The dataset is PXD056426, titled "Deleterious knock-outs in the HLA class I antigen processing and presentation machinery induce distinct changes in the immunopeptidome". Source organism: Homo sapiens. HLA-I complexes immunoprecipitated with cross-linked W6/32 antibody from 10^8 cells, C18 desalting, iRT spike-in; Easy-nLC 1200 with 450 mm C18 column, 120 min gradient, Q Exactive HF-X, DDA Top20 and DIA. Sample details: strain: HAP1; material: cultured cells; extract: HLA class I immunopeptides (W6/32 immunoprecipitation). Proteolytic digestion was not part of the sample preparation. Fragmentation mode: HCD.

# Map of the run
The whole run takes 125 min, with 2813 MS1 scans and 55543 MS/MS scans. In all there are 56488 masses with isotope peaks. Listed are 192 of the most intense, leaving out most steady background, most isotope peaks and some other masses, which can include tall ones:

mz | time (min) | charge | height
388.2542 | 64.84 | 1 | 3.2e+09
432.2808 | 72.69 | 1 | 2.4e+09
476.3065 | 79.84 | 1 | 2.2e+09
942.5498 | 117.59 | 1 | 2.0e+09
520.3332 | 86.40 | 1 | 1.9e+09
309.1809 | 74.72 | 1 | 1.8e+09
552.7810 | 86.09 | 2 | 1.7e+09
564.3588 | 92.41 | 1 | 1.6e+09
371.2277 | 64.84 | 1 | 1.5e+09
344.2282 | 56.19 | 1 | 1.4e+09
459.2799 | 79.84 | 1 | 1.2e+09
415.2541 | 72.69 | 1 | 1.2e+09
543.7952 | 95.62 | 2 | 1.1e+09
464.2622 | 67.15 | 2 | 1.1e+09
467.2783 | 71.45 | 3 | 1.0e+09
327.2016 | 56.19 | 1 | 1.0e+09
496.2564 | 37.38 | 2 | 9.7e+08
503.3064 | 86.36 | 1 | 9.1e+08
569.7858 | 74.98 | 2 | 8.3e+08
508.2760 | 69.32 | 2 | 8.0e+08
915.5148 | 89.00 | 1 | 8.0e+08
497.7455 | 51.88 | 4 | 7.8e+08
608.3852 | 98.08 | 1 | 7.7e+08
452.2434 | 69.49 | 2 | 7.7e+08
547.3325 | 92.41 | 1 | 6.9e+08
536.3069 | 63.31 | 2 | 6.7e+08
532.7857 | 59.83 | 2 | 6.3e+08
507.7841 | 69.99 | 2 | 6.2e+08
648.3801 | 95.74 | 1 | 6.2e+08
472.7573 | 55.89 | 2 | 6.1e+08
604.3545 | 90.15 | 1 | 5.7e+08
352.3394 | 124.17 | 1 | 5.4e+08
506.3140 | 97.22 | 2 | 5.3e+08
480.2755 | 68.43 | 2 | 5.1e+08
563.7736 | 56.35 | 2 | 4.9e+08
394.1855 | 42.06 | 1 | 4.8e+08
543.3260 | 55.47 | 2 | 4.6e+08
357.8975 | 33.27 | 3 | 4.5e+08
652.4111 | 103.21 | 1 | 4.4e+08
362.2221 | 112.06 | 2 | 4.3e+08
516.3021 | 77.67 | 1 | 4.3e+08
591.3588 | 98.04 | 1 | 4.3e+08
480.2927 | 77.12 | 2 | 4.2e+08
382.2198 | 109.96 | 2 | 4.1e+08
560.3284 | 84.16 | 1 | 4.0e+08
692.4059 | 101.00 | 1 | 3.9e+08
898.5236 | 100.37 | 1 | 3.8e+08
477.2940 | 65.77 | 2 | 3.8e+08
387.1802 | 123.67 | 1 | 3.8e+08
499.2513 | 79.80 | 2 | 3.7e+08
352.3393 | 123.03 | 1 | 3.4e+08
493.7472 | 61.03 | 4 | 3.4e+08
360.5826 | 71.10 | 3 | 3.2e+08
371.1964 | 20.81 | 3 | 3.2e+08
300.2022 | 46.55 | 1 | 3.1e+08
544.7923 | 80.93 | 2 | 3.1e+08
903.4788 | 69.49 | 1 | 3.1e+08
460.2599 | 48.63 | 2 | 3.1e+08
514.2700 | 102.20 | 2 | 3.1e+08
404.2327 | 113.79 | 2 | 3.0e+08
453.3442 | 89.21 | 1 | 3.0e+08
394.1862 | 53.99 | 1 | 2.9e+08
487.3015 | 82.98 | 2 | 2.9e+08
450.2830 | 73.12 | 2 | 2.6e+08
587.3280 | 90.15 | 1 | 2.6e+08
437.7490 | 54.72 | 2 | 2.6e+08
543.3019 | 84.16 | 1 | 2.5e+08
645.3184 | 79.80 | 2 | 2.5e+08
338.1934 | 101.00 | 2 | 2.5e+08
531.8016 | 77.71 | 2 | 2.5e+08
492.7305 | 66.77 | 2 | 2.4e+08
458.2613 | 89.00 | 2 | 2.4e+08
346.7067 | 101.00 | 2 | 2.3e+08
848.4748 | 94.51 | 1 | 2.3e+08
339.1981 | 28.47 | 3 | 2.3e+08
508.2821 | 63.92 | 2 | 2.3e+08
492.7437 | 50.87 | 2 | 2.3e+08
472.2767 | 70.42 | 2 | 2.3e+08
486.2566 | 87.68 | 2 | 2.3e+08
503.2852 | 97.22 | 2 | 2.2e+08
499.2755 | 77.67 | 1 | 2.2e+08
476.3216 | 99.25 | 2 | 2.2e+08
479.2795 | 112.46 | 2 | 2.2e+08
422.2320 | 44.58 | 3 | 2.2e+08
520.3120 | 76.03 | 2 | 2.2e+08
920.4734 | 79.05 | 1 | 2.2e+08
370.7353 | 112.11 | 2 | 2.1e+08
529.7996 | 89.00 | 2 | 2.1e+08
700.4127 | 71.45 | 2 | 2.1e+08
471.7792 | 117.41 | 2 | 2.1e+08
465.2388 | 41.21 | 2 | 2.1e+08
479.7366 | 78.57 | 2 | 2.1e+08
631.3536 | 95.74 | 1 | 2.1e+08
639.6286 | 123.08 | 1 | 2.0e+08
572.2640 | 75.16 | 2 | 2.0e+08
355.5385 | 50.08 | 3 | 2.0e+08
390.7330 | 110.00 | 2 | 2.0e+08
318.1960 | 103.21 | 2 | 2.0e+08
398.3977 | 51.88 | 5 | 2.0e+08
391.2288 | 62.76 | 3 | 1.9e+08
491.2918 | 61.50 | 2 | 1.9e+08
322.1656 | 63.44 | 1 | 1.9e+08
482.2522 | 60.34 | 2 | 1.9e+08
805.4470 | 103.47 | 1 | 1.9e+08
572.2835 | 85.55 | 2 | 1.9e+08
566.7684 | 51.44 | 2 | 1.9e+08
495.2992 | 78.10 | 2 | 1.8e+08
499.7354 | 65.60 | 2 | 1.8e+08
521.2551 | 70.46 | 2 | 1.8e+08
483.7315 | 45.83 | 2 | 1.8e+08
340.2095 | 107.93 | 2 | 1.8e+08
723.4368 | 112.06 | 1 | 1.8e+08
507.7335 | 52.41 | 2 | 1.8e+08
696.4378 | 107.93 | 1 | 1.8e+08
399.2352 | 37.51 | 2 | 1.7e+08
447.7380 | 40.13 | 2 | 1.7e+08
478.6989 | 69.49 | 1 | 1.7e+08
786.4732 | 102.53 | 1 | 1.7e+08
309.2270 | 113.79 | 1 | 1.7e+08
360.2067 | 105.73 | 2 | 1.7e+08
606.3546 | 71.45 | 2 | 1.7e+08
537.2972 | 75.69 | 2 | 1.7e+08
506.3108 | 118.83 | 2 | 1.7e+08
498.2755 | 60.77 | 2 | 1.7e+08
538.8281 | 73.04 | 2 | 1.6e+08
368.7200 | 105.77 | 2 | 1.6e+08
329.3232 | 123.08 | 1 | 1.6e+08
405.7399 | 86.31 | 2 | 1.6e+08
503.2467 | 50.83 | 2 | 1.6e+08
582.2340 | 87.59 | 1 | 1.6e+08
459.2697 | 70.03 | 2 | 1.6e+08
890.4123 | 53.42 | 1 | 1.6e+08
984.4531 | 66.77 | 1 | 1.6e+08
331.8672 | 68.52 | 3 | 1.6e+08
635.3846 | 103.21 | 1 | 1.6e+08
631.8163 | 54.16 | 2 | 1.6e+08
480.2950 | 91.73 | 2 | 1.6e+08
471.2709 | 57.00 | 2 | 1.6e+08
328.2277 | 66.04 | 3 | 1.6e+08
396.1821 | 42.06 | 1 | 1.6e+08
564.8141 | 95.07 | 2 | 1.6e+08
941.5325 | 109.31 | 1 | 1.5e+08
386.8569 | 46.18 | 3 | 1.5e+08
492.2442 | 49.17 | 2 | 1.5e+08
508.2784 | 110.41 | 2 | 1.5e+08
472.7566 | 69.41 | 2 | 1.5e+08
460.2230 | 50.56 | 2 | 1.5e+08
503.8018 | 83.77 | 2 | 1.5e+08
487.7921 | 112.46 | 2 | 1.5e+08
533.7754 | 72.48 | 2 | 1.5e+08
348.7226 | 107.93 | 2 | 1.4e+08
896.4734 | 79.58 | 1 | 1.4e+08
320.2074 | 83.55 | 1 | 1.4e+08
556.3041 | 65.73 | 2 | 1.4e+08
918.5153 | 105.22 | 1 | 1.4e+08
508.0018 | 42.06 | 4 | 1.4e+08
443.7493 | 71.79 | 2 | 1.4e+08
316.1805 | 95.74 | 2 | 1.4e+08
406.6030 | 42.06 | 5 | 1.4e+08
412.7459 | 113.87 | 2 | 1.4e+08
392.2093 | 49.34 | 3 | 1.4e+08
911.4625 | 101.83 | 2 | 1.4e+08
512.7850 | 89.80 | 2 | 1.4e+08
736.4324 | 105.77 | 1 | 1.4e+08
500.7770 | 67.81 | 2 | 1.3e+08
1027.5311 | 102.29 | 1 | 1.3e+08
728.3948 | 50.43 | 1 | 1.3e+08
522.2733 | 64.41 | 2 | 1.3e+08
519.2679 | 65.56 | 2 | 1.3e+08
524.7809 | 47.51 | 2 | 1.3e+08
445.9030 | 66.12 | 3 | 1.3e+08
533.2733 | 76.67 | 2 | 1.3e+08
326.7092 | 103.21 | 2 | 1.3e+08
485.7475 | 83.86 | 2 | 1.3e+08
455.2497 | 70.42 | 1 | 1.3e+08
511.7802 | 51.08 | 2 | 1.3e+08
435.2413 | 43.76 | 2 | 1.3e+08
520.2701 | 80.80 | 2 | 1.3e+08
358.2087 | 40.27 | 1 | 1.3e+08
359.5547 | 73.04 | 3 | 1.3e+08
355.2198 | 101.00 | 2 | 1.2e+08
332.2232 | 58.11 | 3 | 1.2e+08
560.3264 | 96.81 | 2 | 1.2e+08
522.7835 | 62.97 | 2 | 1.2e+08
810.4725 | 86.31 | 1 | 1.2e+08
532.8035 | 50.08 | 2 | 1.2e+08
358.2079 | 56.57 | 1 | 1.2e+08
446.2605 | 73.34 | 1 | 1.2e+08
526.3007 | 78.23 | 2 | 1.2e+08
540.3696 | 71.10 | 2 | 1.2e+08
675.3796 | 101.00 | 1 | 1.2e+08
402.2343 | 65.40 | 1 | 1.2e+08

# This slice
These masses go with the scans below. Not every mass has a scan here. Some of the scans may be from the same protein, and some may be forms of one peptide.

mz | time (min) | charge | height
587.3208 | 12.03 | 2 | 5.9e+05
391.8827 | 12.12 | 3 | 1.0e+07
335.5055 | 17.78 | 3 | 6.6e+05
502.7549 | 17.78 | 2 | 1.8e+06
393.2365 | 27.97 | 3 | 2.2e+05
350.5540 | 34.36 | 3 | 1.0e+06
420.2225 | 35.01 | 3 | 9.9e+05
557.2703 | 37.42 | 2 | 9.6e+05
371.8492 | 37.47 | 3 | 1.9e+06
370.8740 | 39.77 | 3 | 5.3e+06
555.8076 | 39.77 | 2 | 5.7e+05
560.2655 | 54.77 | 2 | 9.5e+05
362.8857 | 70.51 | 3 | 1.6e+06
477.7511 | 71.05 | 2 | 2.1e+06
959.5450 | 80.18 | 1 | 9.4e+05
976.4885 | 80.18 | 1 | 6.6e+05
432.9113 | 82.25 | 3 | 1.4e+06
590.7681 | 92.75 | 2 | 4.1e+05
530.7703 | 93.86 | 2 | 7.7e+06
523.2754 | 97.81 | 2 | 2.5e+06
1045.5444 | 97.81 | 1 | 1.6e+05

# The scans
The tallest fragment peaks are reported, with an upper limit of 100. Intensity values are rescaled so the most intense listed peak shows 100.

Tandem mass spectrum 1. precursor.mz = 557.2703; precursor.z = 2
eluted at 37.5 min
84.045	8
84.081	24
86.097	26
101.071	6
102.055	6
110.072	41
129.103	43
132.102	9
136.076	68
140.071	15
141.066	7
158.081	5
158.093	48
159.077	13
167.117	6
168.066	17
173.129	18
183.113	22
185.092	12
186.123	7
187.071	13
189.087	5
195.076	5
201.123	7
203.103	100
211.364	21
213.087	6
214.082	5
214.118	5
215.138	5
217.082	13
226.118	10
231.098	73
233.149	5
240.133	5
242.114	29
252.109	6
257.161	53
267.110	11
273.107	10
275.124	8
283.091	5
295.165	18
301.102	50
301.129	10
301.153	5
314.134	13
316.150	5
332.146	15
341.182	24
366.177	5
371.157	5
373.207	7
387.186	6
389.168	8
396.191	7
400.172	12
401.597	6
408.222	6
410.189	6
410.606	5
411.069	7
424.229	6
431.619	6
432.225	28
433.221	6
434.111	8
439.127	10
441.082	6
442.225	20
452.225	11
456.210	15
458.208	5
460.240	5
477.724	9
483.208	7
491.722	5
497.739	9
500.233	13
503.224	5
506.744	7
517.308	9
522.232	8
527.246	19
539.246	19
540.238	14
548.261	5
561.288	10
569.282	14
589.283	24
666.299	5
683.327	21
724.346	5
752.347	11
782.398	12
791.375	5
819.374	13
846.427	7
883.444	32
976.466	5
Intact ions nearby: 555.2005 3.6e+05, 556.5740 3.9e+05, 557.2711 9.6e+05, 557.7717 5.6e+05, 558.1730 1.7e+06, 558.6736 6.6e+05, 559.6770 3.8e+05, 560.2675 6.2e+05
Ion assignments: 203.103 (a2), 231.098 (b2), 136.076 (Imm-Y), 110.072 (Imm-H), 883.444 (y7), 432.225 (y3), 86.097 (Imm-L/I), 183.113 (int. TV-H2O), 683.327 (y5), 442.225 (y7++), 527.246 (b5-H2O), 295.165 (y2), 173.129 (int. TV-CO), 332.146 (b3), 569.282 (y4), 314.134 (b3-H2O), 819.374 (b7), 782.398 (y6), 452.225 (int. TVNH), 301.129 (int. HY), 132.102 (y1), 497.739 (y8-H2O++), 389.168 (int. NHH), 275.124 (int. HH), 84.045 (Imm-E-H2O), 201.123 (int. TV), 186.123 (int. VN-CO), 506.744 (y8++), 483.208 (b8-NH3++), 433.221 (y7-H2O++), 102.055 (Imm-E), 410.189 (b7++), 252.109 (int. NH), 213.087 (b2-H2O), 491.722 (b8++), 548.261 (precursor-H2O++), 666.299 (y5-NH3), 214.118 (int. VN), 791.375 (a7)
Possible peptides: {"TETVNHHYL": "very high"}
Source protein: General transcription factor 3C polypeptide 2 (GTF3C2, Q8WUA4)

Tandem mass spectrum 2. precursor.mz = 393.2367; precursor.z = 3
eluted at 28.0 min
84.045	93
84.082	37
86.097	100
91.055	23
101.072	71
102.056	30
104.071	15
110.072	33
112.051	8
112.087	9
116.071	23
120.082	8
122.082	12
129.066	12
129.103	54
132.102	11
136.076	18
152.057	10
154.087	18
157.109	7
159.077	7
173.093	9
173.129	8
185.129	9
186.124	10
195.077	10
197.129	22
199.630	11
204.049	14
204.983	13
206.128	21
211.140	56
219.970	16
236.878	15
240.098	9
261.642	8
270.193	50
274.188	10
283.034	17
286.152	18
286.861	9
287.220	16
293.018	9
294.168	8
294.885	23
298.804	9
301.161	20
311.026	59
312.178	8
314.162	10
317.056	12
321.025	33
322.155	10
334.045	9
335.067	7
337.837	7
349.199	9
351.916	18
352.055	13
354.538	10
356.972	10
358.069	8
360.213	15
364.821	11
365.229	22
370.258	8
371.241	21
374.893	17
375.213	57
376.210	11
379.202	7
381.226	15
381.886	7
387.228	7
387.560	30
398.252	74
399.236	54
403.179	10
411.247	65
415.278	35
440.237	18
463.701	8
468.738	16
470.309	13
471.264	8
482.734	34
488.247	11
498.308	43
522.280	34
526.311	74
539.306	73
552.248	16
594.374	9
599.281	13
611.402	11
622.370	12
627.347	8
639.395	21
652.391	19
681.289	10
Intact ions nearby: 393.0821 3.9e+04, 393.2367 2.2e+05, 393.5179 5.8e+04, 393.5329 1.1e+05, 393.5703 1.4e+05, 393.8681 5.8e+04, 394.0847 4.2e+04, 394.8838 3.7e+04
Ion assignments: 86.097 (Imm-L/I), 84.045 (Imm-Q-NH3), 398.252 (b3), 526.311 (b4), 539.306 (y4), 101.072 (Imm-Q), 411.247 (y3), 270.193 (b2), 522.280 (y4-NH3), 110.072 (Imm-H), 387.560 (precursor-NH3+++), 639.395 (b5), 206.128 (y3++), 652.391 (y5), 381.226 (b3-NH3), 622.370 (b5-NH3), 199.630 (b3++), 611.402 (a5), 274.188 (y2), 112.087 (Imm-R-NH3), 370.258 (a3), 261.642 (y4-NH3++), 387.228 (precursor-H2O+++)
Possible peptides: {"RLQQLQHRV": "very high"}
Source protein: ATP-dependent DNA helicase DDX11 (DDX11, Q96FC9) (or a close relative)

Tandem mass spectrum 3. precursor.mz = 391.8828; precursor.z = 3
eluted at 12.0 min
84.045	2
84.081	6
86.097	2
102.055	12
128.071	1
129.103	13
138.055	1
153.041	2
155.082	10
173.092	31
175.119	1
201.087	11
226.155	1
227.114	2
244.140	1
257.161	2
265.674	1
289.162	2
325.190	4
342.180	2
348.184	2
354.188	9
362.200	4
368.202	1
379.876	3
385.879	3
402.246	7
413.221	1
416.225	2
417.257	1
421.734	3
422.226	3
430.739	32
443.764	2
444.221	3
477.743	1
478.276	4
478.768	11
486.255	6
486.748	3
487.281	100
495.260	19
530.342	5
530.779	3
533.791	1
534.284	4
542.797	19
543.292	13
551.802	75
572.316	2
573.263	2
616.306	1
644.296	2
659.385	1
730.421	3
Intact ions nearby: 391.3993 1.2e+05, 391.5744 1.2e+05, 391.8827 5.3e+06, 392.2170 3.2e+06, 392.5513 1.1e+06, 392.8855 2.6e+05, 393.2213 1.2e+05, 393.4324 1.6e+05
Ion assignments: 487.281 (y8++), 551.802 (y9++), 173.092 (a2), 542.797 (y9-H2O++), 543.292 (y9-NH3++), 102.055 (Imm-E), 201.087 (b2), 478.768 (y8-NH3++), 402.246 (y3), 84.081 (Imm-K-NH3), 530.342 (y4), 325.190 (y8+++), 478.276 (y8-H2O++), 444.221 (b4), 730.421 (y6), 385.879 (precursor-H2O+++), 86.097 (Imm-L/I), 644.296 (b6), 443.764 (y7++), 257.161 (y4-NH3++), 84.045 (Imm-E-H2O), 416.225 (a4), 265.674 (y4++), 659.385 (y5), 368.202 (y9+++), 244.140 (int. SR), 616.306 (a6)
Possible peptides: {"AESRAEKNRL": "very high"}
Source protein: Sulfhydryl oxidase 1 (QSOX1, O00391)

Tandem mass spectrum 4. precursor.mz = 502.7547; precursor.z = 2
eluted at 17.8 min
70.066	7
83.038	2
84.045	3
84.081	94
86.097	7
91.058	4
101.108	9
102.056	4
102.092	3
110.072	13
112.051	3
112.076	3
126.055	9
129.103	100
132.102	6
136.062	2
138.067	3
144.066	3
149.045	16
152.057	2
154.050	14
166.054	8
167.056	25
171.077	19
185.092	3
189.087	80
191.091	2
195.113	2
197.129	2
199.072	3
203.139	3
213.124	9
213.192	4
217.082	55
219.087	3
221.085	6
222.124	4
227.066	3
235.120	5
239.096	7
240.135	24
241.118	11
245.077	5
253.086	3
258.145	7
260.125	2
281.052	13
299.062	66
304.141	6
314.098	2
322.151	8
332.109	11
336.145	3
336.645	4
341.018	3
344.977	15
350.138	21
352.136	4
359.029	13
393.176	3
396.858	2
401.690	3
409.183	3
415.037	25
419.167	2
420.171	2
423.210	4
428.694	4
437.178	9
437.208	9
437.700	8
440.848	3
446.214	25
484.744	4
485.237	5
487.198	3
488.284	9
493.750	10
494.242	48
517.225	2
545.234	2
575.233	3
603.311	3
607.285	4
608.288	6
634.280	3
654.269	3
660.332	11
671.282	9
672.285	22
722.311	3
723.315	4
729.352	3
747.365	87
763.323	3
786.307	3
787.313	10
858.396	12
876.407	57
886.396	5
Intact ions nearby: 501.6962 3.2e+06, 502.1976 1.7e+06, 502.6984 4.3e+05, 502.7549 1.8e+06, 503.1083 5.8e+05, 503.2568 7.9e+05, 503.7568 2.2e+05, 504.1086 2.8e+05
Ion assignments: 84.081 (Imm-K-NH3), 747.365 (y7), 876.407 (y8), 494.242 (precursor-NH3++), 240.135 (b2-H2O), 858.396 (y8-H2O), 660.332 (y6), 241.118 (b2-NH3), 493.750 (precursor-H2O++), 437.208 (b8++), 101.108 (a1), 488.284 (y4), 258.145 (b2), 86.097 (Imm-L/I), 132.102 (y1), 102.056 (Imm-E), 428.694 (b8-NH3++), 729.352 (y7-H2O), 203.139 (y2), 603.311 (y5), 401.690 (b7++), 393.176 (b7-NH3++), 84.045 (Imm-E-H2O), 517.225 (b5)
Possible peptides: {"KESGDREAL": "very high"}
Source protein: Ketosamine-3-kinase (FN3KRP, Q9HA64)
Likely interfering peptide: SEDPSHPSM(+15.99) (2+), giving 166.054 (y1), 217.082 (b2), 253.086 (y2), 332.109 (b3), 350.138 (y3), 487.198 (y4), 671.282 (y6), 786.307 (y7)

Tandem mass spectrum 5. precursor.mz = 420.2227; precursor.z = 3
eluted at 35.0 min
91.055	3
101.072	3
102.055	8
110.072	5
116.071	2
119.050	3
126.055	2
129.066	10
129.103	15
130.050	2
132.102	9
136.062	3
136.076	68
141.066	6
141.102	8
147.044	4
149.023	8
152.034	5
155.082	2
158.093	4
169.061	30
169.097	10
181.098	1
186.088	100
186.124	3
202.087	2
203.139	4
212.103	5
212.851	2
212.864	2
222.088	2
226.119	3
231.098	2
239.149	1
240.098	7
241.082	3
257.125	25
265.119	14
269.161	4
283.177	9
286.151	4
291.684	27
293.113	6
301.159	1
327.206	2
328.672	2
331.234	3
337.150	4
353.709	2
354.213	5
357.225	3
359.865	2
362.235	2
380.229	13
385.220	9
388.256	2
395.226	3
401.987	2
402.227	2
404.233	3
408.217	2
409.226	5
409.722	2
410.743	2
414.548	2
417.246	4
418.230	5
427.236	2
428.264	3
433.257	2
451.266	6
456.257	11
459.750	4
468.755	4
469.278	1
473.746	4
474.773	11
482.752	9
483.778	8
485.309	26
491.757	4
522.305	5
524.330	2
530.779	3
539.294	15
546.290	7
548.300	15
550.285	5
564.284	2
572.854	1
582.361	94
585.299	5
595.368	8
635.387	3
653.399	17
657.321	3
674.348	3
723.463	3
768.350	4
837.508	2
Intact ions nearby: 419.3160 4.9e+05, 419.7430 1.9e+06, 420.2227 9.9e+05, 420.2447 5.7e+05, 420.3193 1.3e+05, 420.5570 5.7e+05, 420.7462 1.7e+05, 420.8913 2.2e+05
Ion assignments: 136.076 (Imm-Y), 548.300 (y9++), 539.294 (y9-H2O++), 265.119 (a2), 474.773 (y8-H2O++), 132.102 (y1), 102.055 (Imm-E), 595.368 (y5), 483.778 (y8++), 293.113 (b2), 110.072 (Imm-H), 269.161 (y2), 723.463 (y6), 564.284 (b9++), 837.508 (y7), 410.743 (y7-NH3++), 524.330 (y4), 362.235 (y6++), 414.548 (precursor-NH3+++)
Possible peptides: {"YEENKARVHL": "very high"}
Source protein: Phytanoyl-CoA dioxygenase, peroxisomal (PHYH, O14832)

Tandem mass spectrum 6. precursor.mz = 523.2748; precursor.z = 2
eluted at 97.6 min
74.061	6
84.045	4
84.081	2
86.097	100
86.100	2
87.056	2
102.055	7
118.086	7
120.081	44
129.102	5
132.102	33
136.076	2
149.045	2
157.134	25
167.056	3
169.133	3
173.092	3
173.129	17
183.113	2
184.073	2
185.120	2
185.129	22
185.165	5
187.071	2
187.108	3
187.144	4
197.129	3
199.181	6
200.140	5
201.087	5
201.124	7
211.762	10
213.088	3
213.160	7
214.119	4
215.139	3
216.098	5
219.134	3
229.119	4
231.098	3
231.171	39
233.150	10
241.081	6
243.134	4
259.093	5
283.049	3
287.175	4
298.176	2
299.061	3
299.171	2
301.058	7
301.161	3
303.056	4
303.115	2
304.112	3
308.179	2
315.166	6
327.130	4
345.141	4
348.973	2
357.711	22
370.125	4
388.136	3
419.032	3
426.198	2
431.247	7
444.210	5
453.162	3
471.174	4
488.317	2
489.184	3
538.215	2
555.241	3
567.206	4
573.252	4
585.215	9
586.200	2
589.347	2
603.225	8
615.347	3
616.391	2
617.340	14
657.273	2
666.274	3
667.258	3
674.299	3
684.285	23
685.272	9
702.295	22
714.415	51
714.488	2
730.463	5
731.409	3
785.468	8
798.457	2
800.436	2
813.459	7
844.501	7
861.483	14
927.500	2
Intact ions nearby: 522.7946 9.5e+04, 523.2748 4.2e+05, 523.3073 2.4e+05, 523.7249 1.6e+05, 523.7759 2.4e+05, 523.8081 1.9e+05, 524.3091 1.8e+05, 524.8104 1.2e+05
Ion assignments: 86.097 (Imm-L/I), 231.171 (y2), 132.102 (y1), 684.285 (b6-H2O), 702.295 (b6), 585.215 (b5-H2O), 685.272 (b6-NH3), 603.225 (b5), 102.055 (a1), 213.160 (y2-H2O), 315.166 (int. TNV), 74.061 (Imm-T), 241.081 (b2-H2O), 444.210 (int. ETNV), 259.093 (b2), 370.125 (b3-H2O), 327.130 (int. ETN-H2O), 84.045 (Imm-E-H2O), 471.174 (b4-H2O), 345.141 (int. ETN), 388.136 (b3), 674.299 (a6), 231.098 (a2), 489.184 (b4), 586.200 (b5-NH3), 87.056 (Imm-N)
Possible peptides: {"EEETNVIVL": "very high"}
Source protein: AT-rich interactive domain-containing protein 5B (ARID5B, Q14865)

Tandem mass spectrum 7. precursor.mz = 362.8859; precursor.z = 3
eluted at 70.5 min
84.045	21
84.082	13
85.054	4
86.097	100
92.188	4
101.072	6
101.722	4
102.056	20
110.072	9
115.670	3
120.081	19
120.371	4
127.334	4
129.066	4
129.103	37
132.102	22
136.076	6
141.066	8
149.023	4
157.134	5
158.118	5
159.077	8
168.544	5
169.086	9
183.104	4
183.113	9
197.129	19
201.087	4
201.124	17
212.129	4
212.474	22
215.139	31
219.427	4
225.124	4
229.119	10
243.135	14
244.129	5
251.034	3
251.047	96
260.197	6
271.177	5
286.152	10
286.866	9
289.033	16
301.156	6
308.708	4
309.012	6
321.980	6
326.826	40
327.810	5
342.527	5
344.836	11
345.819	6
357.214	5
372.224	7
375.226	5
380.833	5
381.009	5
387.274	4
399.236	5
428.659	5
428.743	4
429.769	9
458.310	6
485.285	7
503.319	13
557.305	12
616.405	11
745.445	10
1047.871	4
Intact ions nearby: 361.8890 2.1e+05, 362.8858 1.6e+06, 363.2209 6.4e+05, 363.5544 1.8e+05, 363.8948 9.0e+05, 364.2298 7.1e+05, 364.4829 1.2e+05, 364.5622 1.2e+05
Ion assignments: 86.097 (Imm-L/I), 132.102 (y1), 84.045 (Imm-E-H2O), 102.056 (Imm-E), 201.124 (a2), 84.082 (Imm-K-NH3), 503.319 (y4), 616.405 (y5), 745.445 (y6), 229.119 (b2), 429.769 (y7++), 485.285 (y8-H2O++), 372.224 (int. KDK), 260.197 (y2), 375.226 (y3), 357.214 (precursor-NH3+++), 308.708 (y5++)
Possible peptides: {"VELEIKDKL": "very high"}
Source protein: NAD-capped RNA hydrolase NUDT12 (NUDT12, Q9BQG2)

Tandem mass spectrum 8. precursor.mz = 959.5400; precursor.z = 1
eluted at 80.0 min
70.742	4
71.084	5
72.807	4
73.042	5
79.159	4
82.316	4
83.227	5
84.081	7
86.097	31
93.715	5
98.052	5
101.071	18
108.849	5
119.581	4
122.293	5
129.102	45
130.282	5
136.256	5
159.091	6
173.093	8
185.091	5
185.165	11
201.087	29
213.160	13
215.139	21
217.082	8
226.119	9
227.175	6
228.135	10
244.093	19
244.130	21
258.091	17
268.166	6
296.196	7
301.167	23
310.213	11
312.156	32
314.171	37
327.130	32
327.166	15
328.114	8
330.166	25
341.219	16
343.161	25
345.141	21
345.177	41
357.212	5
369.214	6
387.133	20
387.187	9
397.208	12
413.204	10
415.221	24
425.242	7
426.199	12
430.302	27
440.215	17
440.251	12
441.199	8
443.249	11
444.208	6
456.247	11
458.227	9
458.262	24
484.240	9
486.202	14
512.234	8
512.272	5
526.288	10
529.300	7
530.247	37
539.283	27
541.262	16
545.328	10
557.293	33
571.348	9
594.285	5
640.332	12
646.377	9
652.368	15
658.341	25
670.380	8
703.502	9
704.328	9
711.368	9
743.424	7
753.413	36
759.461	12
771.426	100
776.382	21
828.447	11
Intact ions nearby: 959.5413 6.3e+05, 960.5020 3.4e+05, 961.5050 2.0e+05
Ion assignments: 771.426 (b7), 345.177 (int. TDK), 314.171 (b3), 530.247 (b5), 753.413 (b7-H2O), 312.156 (int. ITD-H2O), 86.097 (Imm-L/I), 201.087 (b2), 430.302 (y4), 330.166 (int. ITD), 658.341 (b6), 458.262 (int. ITDK), 415.221 (b4), 327.166 (int. TDK-H2O), 397.208 (b4-H2O), 759.461 (y7), 640.332 (b6-H2O), 828.447 (b8), 545.328 (y5), 646.377 (y6), 173.093 (a2), 512.234 (b5-H2O), 84.081 (Imm-K-NH3), 357.212 (int. DKL)
Possible peptides: {"AEITDKLGL": "very high"}
Source protein: ADP-ribosylation factor 1 (ARF1, P84077) (or a close relative)

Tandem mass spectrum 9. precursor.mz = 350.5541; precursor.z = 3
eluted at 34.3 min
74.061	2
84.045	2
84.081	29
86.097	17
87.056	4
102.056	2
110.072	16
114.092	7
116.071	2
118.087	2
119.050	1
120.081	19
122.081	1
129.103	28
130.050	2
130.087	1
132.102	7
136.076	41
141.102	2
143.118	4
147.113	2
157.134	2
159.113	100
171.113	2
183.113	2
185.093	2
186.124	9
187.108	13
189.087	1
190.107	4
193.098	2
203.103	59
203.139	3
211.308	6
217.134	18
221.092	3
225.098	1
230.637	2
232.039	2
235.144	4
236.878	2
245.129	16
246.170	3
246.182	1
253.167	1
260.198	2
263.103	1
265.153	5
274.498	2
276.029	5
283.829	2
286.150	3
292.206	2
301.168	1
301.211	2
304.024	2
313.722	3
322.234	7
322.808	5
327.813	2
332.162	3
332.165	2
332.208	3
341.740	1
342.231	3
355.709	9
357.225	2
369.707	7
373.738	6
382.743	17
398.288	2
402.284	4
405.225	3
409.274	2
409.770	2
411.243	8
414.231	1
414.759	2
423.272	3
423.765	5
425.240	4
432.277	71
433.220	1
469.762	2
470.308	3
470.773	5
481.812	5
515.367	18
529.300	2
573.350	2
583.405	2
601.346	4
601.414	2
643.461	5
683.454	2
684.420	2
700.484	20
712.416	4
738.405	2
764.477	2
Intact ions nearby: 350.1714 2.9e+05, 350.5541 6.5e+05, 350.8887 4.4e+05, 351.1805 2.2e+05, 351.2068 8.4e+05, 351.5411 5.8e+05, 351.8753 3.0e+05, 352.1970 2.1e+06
Ion assignments: 159.113 (a2), 432.277 (y7++), 136.076 (Imm-Y), 84.081 (Imm-K-NH3), 700.484 (y6), 515.367 (y4), 86.097 (Imm-L/I), 187.108 (b2), 186.124 (int. GK), 322.234 (y5++), 643.461 (y5), 481.812 (y8++), 423.765 (y7-NH3++), 402.284 (y3), 221.092 (int. YG), 313.722 (y5-NH3++), 342.231 (y6-NH3++), 332.162 (b3-H2O), 118.087 (y1), 193.098 (int. YG-CO), 683.454 (y6-NH3), 398.288 (int. KLR), 246.182 (y2)
Possible peptides: {"SVYGKLRKV": "very high"}
Source protein: Glutamine-dependent NAD(+) synthetase (NADSYN1, Q6IA69)

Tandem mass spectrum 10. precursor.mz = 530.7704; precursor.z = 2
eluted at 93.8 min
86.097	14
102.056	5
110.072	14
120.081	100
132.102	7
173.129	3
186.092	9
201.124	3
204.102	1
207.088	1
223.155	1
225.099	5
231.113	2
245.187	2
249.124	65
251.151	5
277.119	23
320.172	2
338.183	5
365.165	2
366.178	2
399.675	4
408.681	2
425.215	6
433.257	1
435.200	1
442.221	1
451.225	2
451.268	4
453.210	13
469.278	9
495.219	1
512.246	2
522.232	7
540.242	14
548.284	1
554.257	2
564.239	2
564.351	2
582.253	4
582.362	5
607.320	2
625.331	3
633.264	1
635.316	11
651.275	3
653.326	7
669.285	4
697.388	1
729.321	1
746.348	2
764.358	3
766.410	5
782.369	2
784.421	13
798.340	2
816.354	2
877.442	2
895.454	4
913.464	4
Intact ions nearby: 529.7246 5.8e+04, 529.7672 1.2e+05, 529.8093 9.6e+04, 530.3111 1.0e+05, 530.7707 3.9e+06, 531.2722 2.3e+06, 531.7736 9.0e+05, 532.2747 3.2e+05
Ion assignments: 120.081 (Imm-F), 249.124 (a2), 277.119 (b2), 86.097 (Imm-L/I), 110.072 (Imm-H), 453.210 (int. SDLH), 784.421 (y7), 469.278 (y4), 132.102 (y1), 102.056 (Imm-E), 251.151 (int. LH), 225.099 (int. HS), 766.410 (y7-H2O), 582.362 (y5), 338.183 (int. LHS), 451.268 (y4-H2O), 913.464 (y8), 399.675 (b7-H2O++), 895.454 (y8-H2O), 201.124 (int. SL), 173.129 (int. SL-CO), 320.172 (int. LHS-H2O), 245.187 (y2), 365.165 (b6++), 408.681 (b7++), 564.351 (y5-H2O), 798.340 (b7-H2O), 816.354 (b7), 366.178 (int. DLH), 697.388 (y6), 729.321 (b6), 207.088 (int. HS-H2O), 223.155 (int. LH-CO)
Possible peptides: {"FESDLHSLL": "very high"}
Source protein: Cell division cycle protein 20 homolog (CDC20, Q12834)

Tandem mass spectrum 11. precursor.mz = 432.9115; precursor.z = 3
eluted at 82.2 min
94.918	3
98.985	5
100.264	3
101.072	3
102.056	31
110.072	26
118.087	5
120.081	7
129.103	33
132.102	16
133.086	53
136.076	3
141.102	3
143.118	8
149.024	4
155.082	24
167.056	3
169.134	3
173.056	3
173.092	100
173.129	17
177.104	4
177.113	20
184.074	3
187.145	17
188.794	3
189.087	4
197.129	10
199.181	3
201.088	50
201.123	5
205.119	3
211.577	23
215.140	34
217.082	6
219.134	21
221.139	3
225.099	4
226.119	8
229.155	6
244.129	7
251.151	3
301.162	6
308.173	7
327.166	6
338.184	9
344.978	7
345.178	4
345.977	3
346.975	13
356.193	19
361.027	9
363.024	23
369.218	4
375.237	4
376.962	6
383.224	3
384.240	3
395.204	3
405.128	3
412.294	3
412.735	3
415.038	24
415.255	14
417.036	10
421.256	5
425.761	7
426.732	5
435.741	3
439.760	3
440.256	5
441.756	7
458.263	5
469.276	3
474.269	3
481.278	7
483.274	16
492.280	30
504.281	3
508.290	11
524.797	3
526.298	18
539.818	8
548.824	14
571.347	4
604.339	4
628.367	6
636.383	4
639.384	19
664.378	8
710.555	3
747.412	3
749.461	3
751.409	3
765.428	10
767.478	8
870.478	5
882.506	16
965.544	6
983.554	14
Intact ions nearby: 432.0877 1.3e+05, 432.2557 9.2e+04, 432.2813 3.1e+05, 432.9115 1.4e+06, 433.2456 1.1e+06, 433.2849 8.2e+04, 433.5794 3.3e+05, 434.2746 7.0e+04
Relative to scan 8, the neutral mass is about 337.18 Da heavier. Recurring here: that scan's b2. Moved by the same mass: that scan's y4 to 767.478 (y7 here), y5 to 882.506 (y8 here), y6 to 983.554 (y9 here).
Ion assignments: 173.092 (a2), 201.088 (b2), 215.140 (int. IT), 102.056 (Imm-E), 492.280 (y9++), 110.072 (Imm-H), 219.134 (y2), 356.193 (y3), 639.384 (y6), 526.298 (y5), 187.145 (int. IT-CO), 882.506 (y8), 483.274 (y9-H2O++), 132.102 (y1), 983.554 (y9), 548.824 (y10++), 508.290 (y5-H2O), 197.129 (int. IT-H2O), 338.184 (y3-H2O), 767.478 (y7), 539.818 (y10-H2O++), 441.756 (y8++), 244.129 (int. DK), 308.173 (int. GLH), 327.166 (int. TDK-H2O), 217.082 (int. TD), 965.544 (y9-H2O), 201.123 (y2-H2O), 458.263 (int. ITDK), 421.256 (int. LGLH), 345.178 (int. TDK), 604.339 (y11-H2O++), 375.237 (y7-H2O++), 225.099 (int. HS), 189.087 (int. TD-CO), 395.204 (int. GLHS), 749.461 (y7-H2O), 412.294 (int. KLGL), 251.151 (int. LH), 384.240 (y7++), 469.276 (y4)
Possible peptides: {"AEITDKLGLHSL": "very high"}
Source protein: ADP-ribosylation factor 1 (ARF1, P84077) (or a close relative)

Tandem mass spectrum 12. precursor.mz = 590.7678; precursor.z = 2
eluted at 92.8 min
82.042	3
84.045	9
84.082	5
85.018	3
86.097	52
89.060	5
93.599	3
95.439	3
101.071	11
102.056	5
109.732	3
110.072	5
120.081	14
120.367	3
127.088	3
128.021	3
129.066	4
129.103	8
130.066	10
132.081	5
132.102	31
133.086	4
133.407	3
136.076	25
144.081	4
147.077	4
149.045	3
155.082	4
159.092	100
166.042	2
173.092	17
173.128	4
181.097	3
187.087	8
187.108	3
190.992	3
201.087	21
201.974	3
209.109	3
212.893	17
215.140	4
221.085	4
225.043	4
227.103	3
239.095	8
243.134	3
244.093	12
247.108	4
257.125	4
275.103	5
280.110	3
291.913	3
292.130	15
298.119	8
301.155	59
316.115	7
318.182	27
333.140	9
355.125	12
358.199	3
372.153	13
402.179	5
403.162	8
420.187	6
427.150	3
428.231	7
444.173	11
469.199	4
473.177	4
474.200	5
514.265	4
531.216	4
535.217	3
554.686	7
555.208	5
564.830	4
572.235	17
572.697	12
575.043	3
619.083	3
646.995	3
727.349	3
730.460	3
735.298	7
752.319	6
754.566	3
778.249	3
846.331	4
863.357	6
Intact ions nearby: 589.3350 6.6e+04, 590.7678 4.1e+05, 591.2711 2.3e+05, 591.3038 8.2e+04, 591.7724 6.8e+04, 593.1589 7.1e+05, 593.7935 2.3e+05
Ion assignments: 159.092 (Imm-W), 86.097 (Imm-L/I), 132.102 (y1), 318.182 (y2), 136.076 (Imm-Y), 201.087 (b2), 173.092 (a2), 572.235 (b5), 292.130 (int. QY), 372.153 (int. DQQ), 244.093 (int. DQ), 444.173 (b4), 101.071 (Imm-Q), 84.045 (Imm-E-H2O), 428.231 (y3-H2O), 735.298 (b6), 316.115 (b3), 420.187 (int. QQY), 863.357 (b7), 555.208 (b5-NH3), 102.056 (Imm-E), 846.331 (b7-NH3), 257.125 (int. QQ), 535.217 (int. DQQY), 427.150 (b4-NH3)
Possible peptides: {"AEDQQYQWL": "very high"}
Source protein: Proteasome assembly chaperone 1 (PSMG1, O95456)

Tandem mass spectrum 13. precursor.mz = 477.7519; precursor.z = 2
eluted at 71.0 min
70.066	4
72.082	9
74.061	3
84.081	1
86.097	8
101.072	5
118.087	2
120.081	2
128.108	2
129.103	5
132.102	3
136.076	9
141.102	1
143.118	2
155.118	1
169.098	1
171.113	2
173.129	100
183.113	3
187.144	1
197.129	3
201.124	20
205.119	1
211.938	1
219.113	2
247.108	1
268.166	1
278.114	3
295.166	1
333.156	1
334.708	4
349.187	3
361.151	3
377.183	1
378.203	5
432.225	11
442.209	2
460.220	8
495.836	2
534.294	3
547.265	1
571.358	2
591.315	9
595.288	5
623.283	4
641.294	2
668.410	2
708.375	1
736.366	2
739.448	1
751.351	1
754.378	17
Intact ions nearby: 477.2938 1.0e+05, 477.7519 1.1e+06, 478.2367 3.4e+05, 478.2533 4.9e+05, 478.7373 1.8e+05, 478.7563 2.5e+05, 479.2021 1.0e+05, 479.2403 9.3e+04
Ion assignments: 173.129 (a2), 201.124 (b2), 754.378 (y7), 432.225 (a5), 72.082 (Imm-V), 136.076 (Imm-Y), 460.220 (b5), 86.097 (Imm-L/I), 534.294 (y5-H2O), 183.113 (b2-H2O), 132.102 (y1), 736.366 (b7), 143.118 (int. GL-CO), 442.209 (b5-H2O), 171.113 (int. GL), 708.375 (a7)
Possible peptides: {"SLCVGLYSL": "high"}
Source protein: Sulfhydryl oxidase 1 (QSOX1, O00391)

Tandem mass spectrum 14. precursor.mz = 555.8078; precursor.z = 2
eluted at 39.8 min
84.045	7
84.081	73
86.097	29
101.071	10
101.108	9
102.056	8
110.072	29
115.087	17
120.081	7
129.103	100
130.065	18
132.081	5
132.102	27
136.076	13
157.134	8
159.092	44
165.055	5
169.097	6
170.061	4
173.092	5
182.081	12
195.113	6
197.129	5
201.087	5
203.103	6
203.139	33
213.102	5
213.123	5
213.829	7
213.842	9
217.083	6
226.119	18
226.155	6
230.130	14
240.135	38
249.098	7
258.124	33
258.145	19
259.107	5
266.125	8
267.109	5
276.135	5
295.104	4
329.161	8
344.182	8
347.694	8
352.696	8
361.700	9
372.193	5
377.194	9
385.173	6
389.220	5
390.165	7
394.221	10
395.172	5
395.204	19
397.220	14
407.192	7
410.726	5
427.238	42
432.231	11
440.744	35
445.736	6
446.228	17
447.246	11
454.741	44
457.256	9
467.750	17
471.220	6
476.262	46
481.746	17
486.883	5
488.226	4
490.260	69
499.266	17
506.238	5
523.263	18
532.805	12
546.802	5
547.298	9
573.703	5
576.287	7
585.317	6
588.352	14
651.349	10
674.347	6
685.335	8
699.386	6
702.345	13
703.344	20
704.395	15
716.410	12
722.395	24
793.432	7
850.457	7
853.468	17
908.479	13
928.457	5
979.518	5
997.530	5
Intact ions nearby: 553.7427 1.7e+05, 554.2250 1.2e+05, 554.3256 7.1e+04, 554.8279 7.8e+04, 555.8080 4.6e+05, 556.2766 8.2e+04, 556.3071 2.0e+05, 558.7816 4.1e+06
Ion assignments: 84.081 (Imm-K-NH3), 490.260 (b8++), 159.092 (Imm-W), 454.741 (b7++), 427.238 (y7++), 240.135 (b2-H2O), 203.139 (y2), 258.124 (int. AW), 110.072 (Imm-H), 86.097 (Imm-L/I), 132.102 (y1), 722.395 (b6), 395.204 (b3), 258.145 (b2), 523.263 (b4), 853.468 (y7), 446.228 (b7-NH3++), 481.746 (b8-NH3++), 230.130 (int. AW-CO), 588.352 (y5), 908.479 (b7), 716.410 (y6), 394.221 (int. HQK), 101.071 (Imm-Q), 547.298 (precursor-NH3++), 361.700 (b6++), 377.194 (b3-H2O), 457.256 (int. KAWA), 101.108 (a1), 329.161 (int. AWA), 266.125 (int. HQ), 102.056 (Imm-E), 352.696 (b6-H2O++), 249.098 (int. EH-H2O), 84.045 (Imm-E-H2O), 445.736 (b7-H2O++), 699.386 (y6-NH3), 506.238 (b4-NH3), 546.802 (precursor-H2O++), 979.518 (b8), 389.220 (y3), 267.109 (int. EH)
Possible peptides: {"KEHQKAWAL": "very high"}
Source protein: Cell division cycle protein 20 homolog (CDC20, Q12834)

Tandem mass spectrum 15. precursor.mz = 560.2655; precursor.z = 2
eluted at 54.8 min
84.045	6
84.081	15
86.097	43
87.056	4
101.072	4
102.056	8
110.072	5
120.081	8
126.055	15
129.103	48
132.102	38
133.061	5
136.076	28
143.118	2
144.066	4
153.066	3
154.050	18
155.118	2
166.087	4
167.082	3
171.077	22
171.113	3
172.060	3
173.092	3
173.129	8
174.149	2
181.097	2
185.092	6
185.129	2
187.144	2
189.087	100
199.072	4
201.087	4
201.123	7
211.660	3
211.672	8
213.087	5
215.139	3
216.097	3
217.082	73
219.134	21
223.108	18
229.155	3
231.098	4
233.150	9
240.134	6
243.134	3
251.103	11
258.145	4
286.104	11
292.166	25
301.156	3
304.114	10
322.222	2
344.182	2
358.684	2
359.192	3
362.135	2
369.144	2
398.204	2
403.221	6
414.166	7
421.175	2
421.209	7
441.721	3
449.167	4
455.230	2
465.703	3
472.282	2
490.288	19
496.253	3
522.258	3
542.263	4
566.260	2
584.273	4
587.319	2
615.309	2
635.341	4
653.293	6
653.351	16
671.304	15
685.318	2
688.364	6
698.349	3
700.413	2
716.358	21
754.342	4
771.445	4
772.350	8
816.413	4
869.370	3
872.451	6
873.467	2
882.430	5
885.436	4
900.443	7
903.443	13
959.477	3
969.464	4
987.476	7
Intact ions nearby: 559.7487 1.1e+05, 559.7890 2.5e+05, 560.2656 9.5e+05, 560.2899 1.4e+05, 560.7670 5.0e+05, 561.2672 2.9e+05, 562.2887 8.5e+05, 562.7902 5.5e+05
Ion assignments: 189.087 (a2), 217.082 (b2), 86.097 (Imm-L/I), 132.102 (y1), 136.076 (Imm-Y), 292.166 (int. YK), 490.288 (y4), 223.108 (int. SY-CO), 653.351 (y5), 84.081 (Imm-K-NH3), 903.443 (y7), 286.104 (b3-H2O), 251.103 (int. SY), 304.114 (b3), 233.150 (y2), 102.056 (Imm-E), 414.166 (int. SYY), 421.209 (int. YKE), 240.134 (int. KE-H2O), 84.045 (Imm-E-H2O), 213.087 (int. ET-H2O), 199.072 (b2-H2O), 231.098 (int. ET), 449.167 (b4-H2O), 635.341 (y5-H2O), 542.263 (int. SYYK), 816.413 (y6), 258.145 (int. KE), 885.436 (y7-H2O), 584.273 (int. YYKE), 522.258 (int. YKET), 359.192 (int. KET), 215.139 (y2-H2O), 869.370 (b7-H2O), 455.230 (int. YYK), 472.282 (y4-H2O), 344.182 (y3-H2O)
Possible peptides: {"SESYYKETL": "very high"}
Source protein: 52 kDa repressor of the inhibitor of the protein kinase (THAP12, O43422)

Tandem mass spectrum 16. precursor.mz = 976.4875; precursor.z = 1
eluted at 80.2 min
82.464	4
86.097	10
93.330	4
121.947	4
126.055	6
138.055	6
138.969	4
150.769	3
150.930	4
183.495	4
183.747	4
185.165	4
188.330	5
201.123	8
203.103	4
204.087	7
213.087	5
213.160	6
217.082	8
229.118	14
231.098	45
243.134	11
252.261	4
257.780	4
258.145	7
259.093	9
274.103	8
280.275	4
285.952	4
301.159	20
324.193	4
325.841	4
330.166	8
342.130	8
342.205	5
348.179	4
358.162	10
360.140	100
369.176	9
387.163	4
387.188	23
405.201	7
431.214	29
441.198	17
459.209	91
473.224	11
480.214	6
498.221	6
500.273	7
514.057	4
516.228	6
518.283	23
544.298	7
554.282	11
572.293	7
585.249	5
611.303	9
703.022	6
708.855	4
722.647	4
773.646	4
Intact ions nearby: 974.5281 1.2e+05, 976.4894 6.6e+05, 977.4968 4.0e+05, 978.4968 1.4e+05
Ion assignments: 360.140 (b3), 459.209 (b4), 231.098 (b2), 431.214 (a4), 387.188 (y4-H2O), 518.283 (y5), 441.198 (b4-H2O), 229.118 (int. EV), 554.282 (b5-H2O), 243.134 (y2-H2O), 86.097 (Imm-L/I), 358.162 (int. EEV), 259.093 (int. EE), 611.303 (b6-H2O), 274.103 (int. GSE), 201.123 (int. EV-CO), 330.166 (y3-H2O), 217.082 (int. SE), 544.298 (a5), 500.273 (y5-H2O), 258.145 (int. IGS), 572.293 (b5), 405.201 (y4), 213.160 (int. VI), 342.205 (int. EVI), 203.103 (a2), 324.193 (int. EVI-H2O), 185.165 (int. VI-CO), 348.179 (y3)
Possible peptides: {"TEEVIGSEL": "very high"}
Source protein: Sialidase-3 (NEU3, Q9UQ49)

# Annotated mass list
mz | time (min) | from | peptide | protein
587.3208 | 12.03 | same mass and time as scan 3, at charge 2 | AESRAEKNRL | QSOX1
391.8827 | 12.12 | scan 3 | AESRAEKNRL | QSOX1
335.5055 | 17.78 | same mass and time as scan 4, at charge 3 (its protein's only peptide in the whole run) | KESGDREAL | FN3KRP (rests on one peptide)
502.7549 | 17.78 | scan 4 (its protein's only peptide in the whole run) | KESGDREAL | FN3KRP (rests on one peptide)
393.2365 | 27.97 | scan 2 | RLQQLQHRV | DDX11 (or a close relative)
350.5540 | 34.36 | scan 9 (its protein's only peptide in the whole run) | SVYGKLRKV | NADSYN1 (rests on one peptide)
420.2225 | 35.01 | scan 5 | YEENKARVHL | PHYH
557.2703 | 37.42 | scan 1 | TETVNHHYL | GTF3C2
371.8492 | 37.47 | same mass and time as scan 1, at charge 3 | TETVNHHYL | GTF3C2
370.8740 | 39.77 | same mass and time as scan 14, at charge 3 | KEHQKAWAL | CDC20
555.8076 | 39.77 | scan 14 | KEHQKAWAL | CDC20
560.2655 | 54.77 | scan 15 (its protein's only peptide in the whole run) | SESYYKETL | THAP12 (rests on one peptide)
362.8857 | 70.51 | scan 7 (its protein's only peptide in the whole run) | VELEIKDKL | NUDT12 (rests on one peptide)
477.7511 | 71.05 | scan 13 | SLCVGLYSL | QSOX1
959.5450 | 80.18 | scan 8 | AEITDKLGL | ARF1 (or a close relative)
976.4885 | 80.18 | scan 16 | TEEVIGSEL | NEU3
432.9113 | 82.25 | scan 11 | AEITDKLGLHSL | ARF1 (or a close relative)
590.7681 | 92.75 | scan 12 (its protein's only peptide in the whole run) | AEDQQYQWL | PSMG1 (rests on one peptide)
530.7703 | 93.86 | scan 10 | FESDLHSLL | CDC20
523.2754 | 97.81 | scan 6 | EEETNVIVL | ARID5B
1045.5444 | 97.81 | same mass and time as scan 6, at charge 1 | EEETNVIVL | ARID5B

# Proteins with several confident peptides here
- Scans 3 and 13: 2 peptides of Sulfhydryl oxidase 1 (QSOX1, O00391). These scans cover residues 653-662 and 711-719 of its 747 residues.
- Scans 8 and 11: 2 peptides of ADP-ribosylation factor 1 (ARF1, P84077). These scans cover residues 137-148 of its 181 residues. Each could also come from a close relative.
- Scans 10 and 14: 2 peptides of Cell division cycle protein 20 homolog (CDC20, Q12834). These scans cover residues 6-14 and 110-118 of its 499 residues.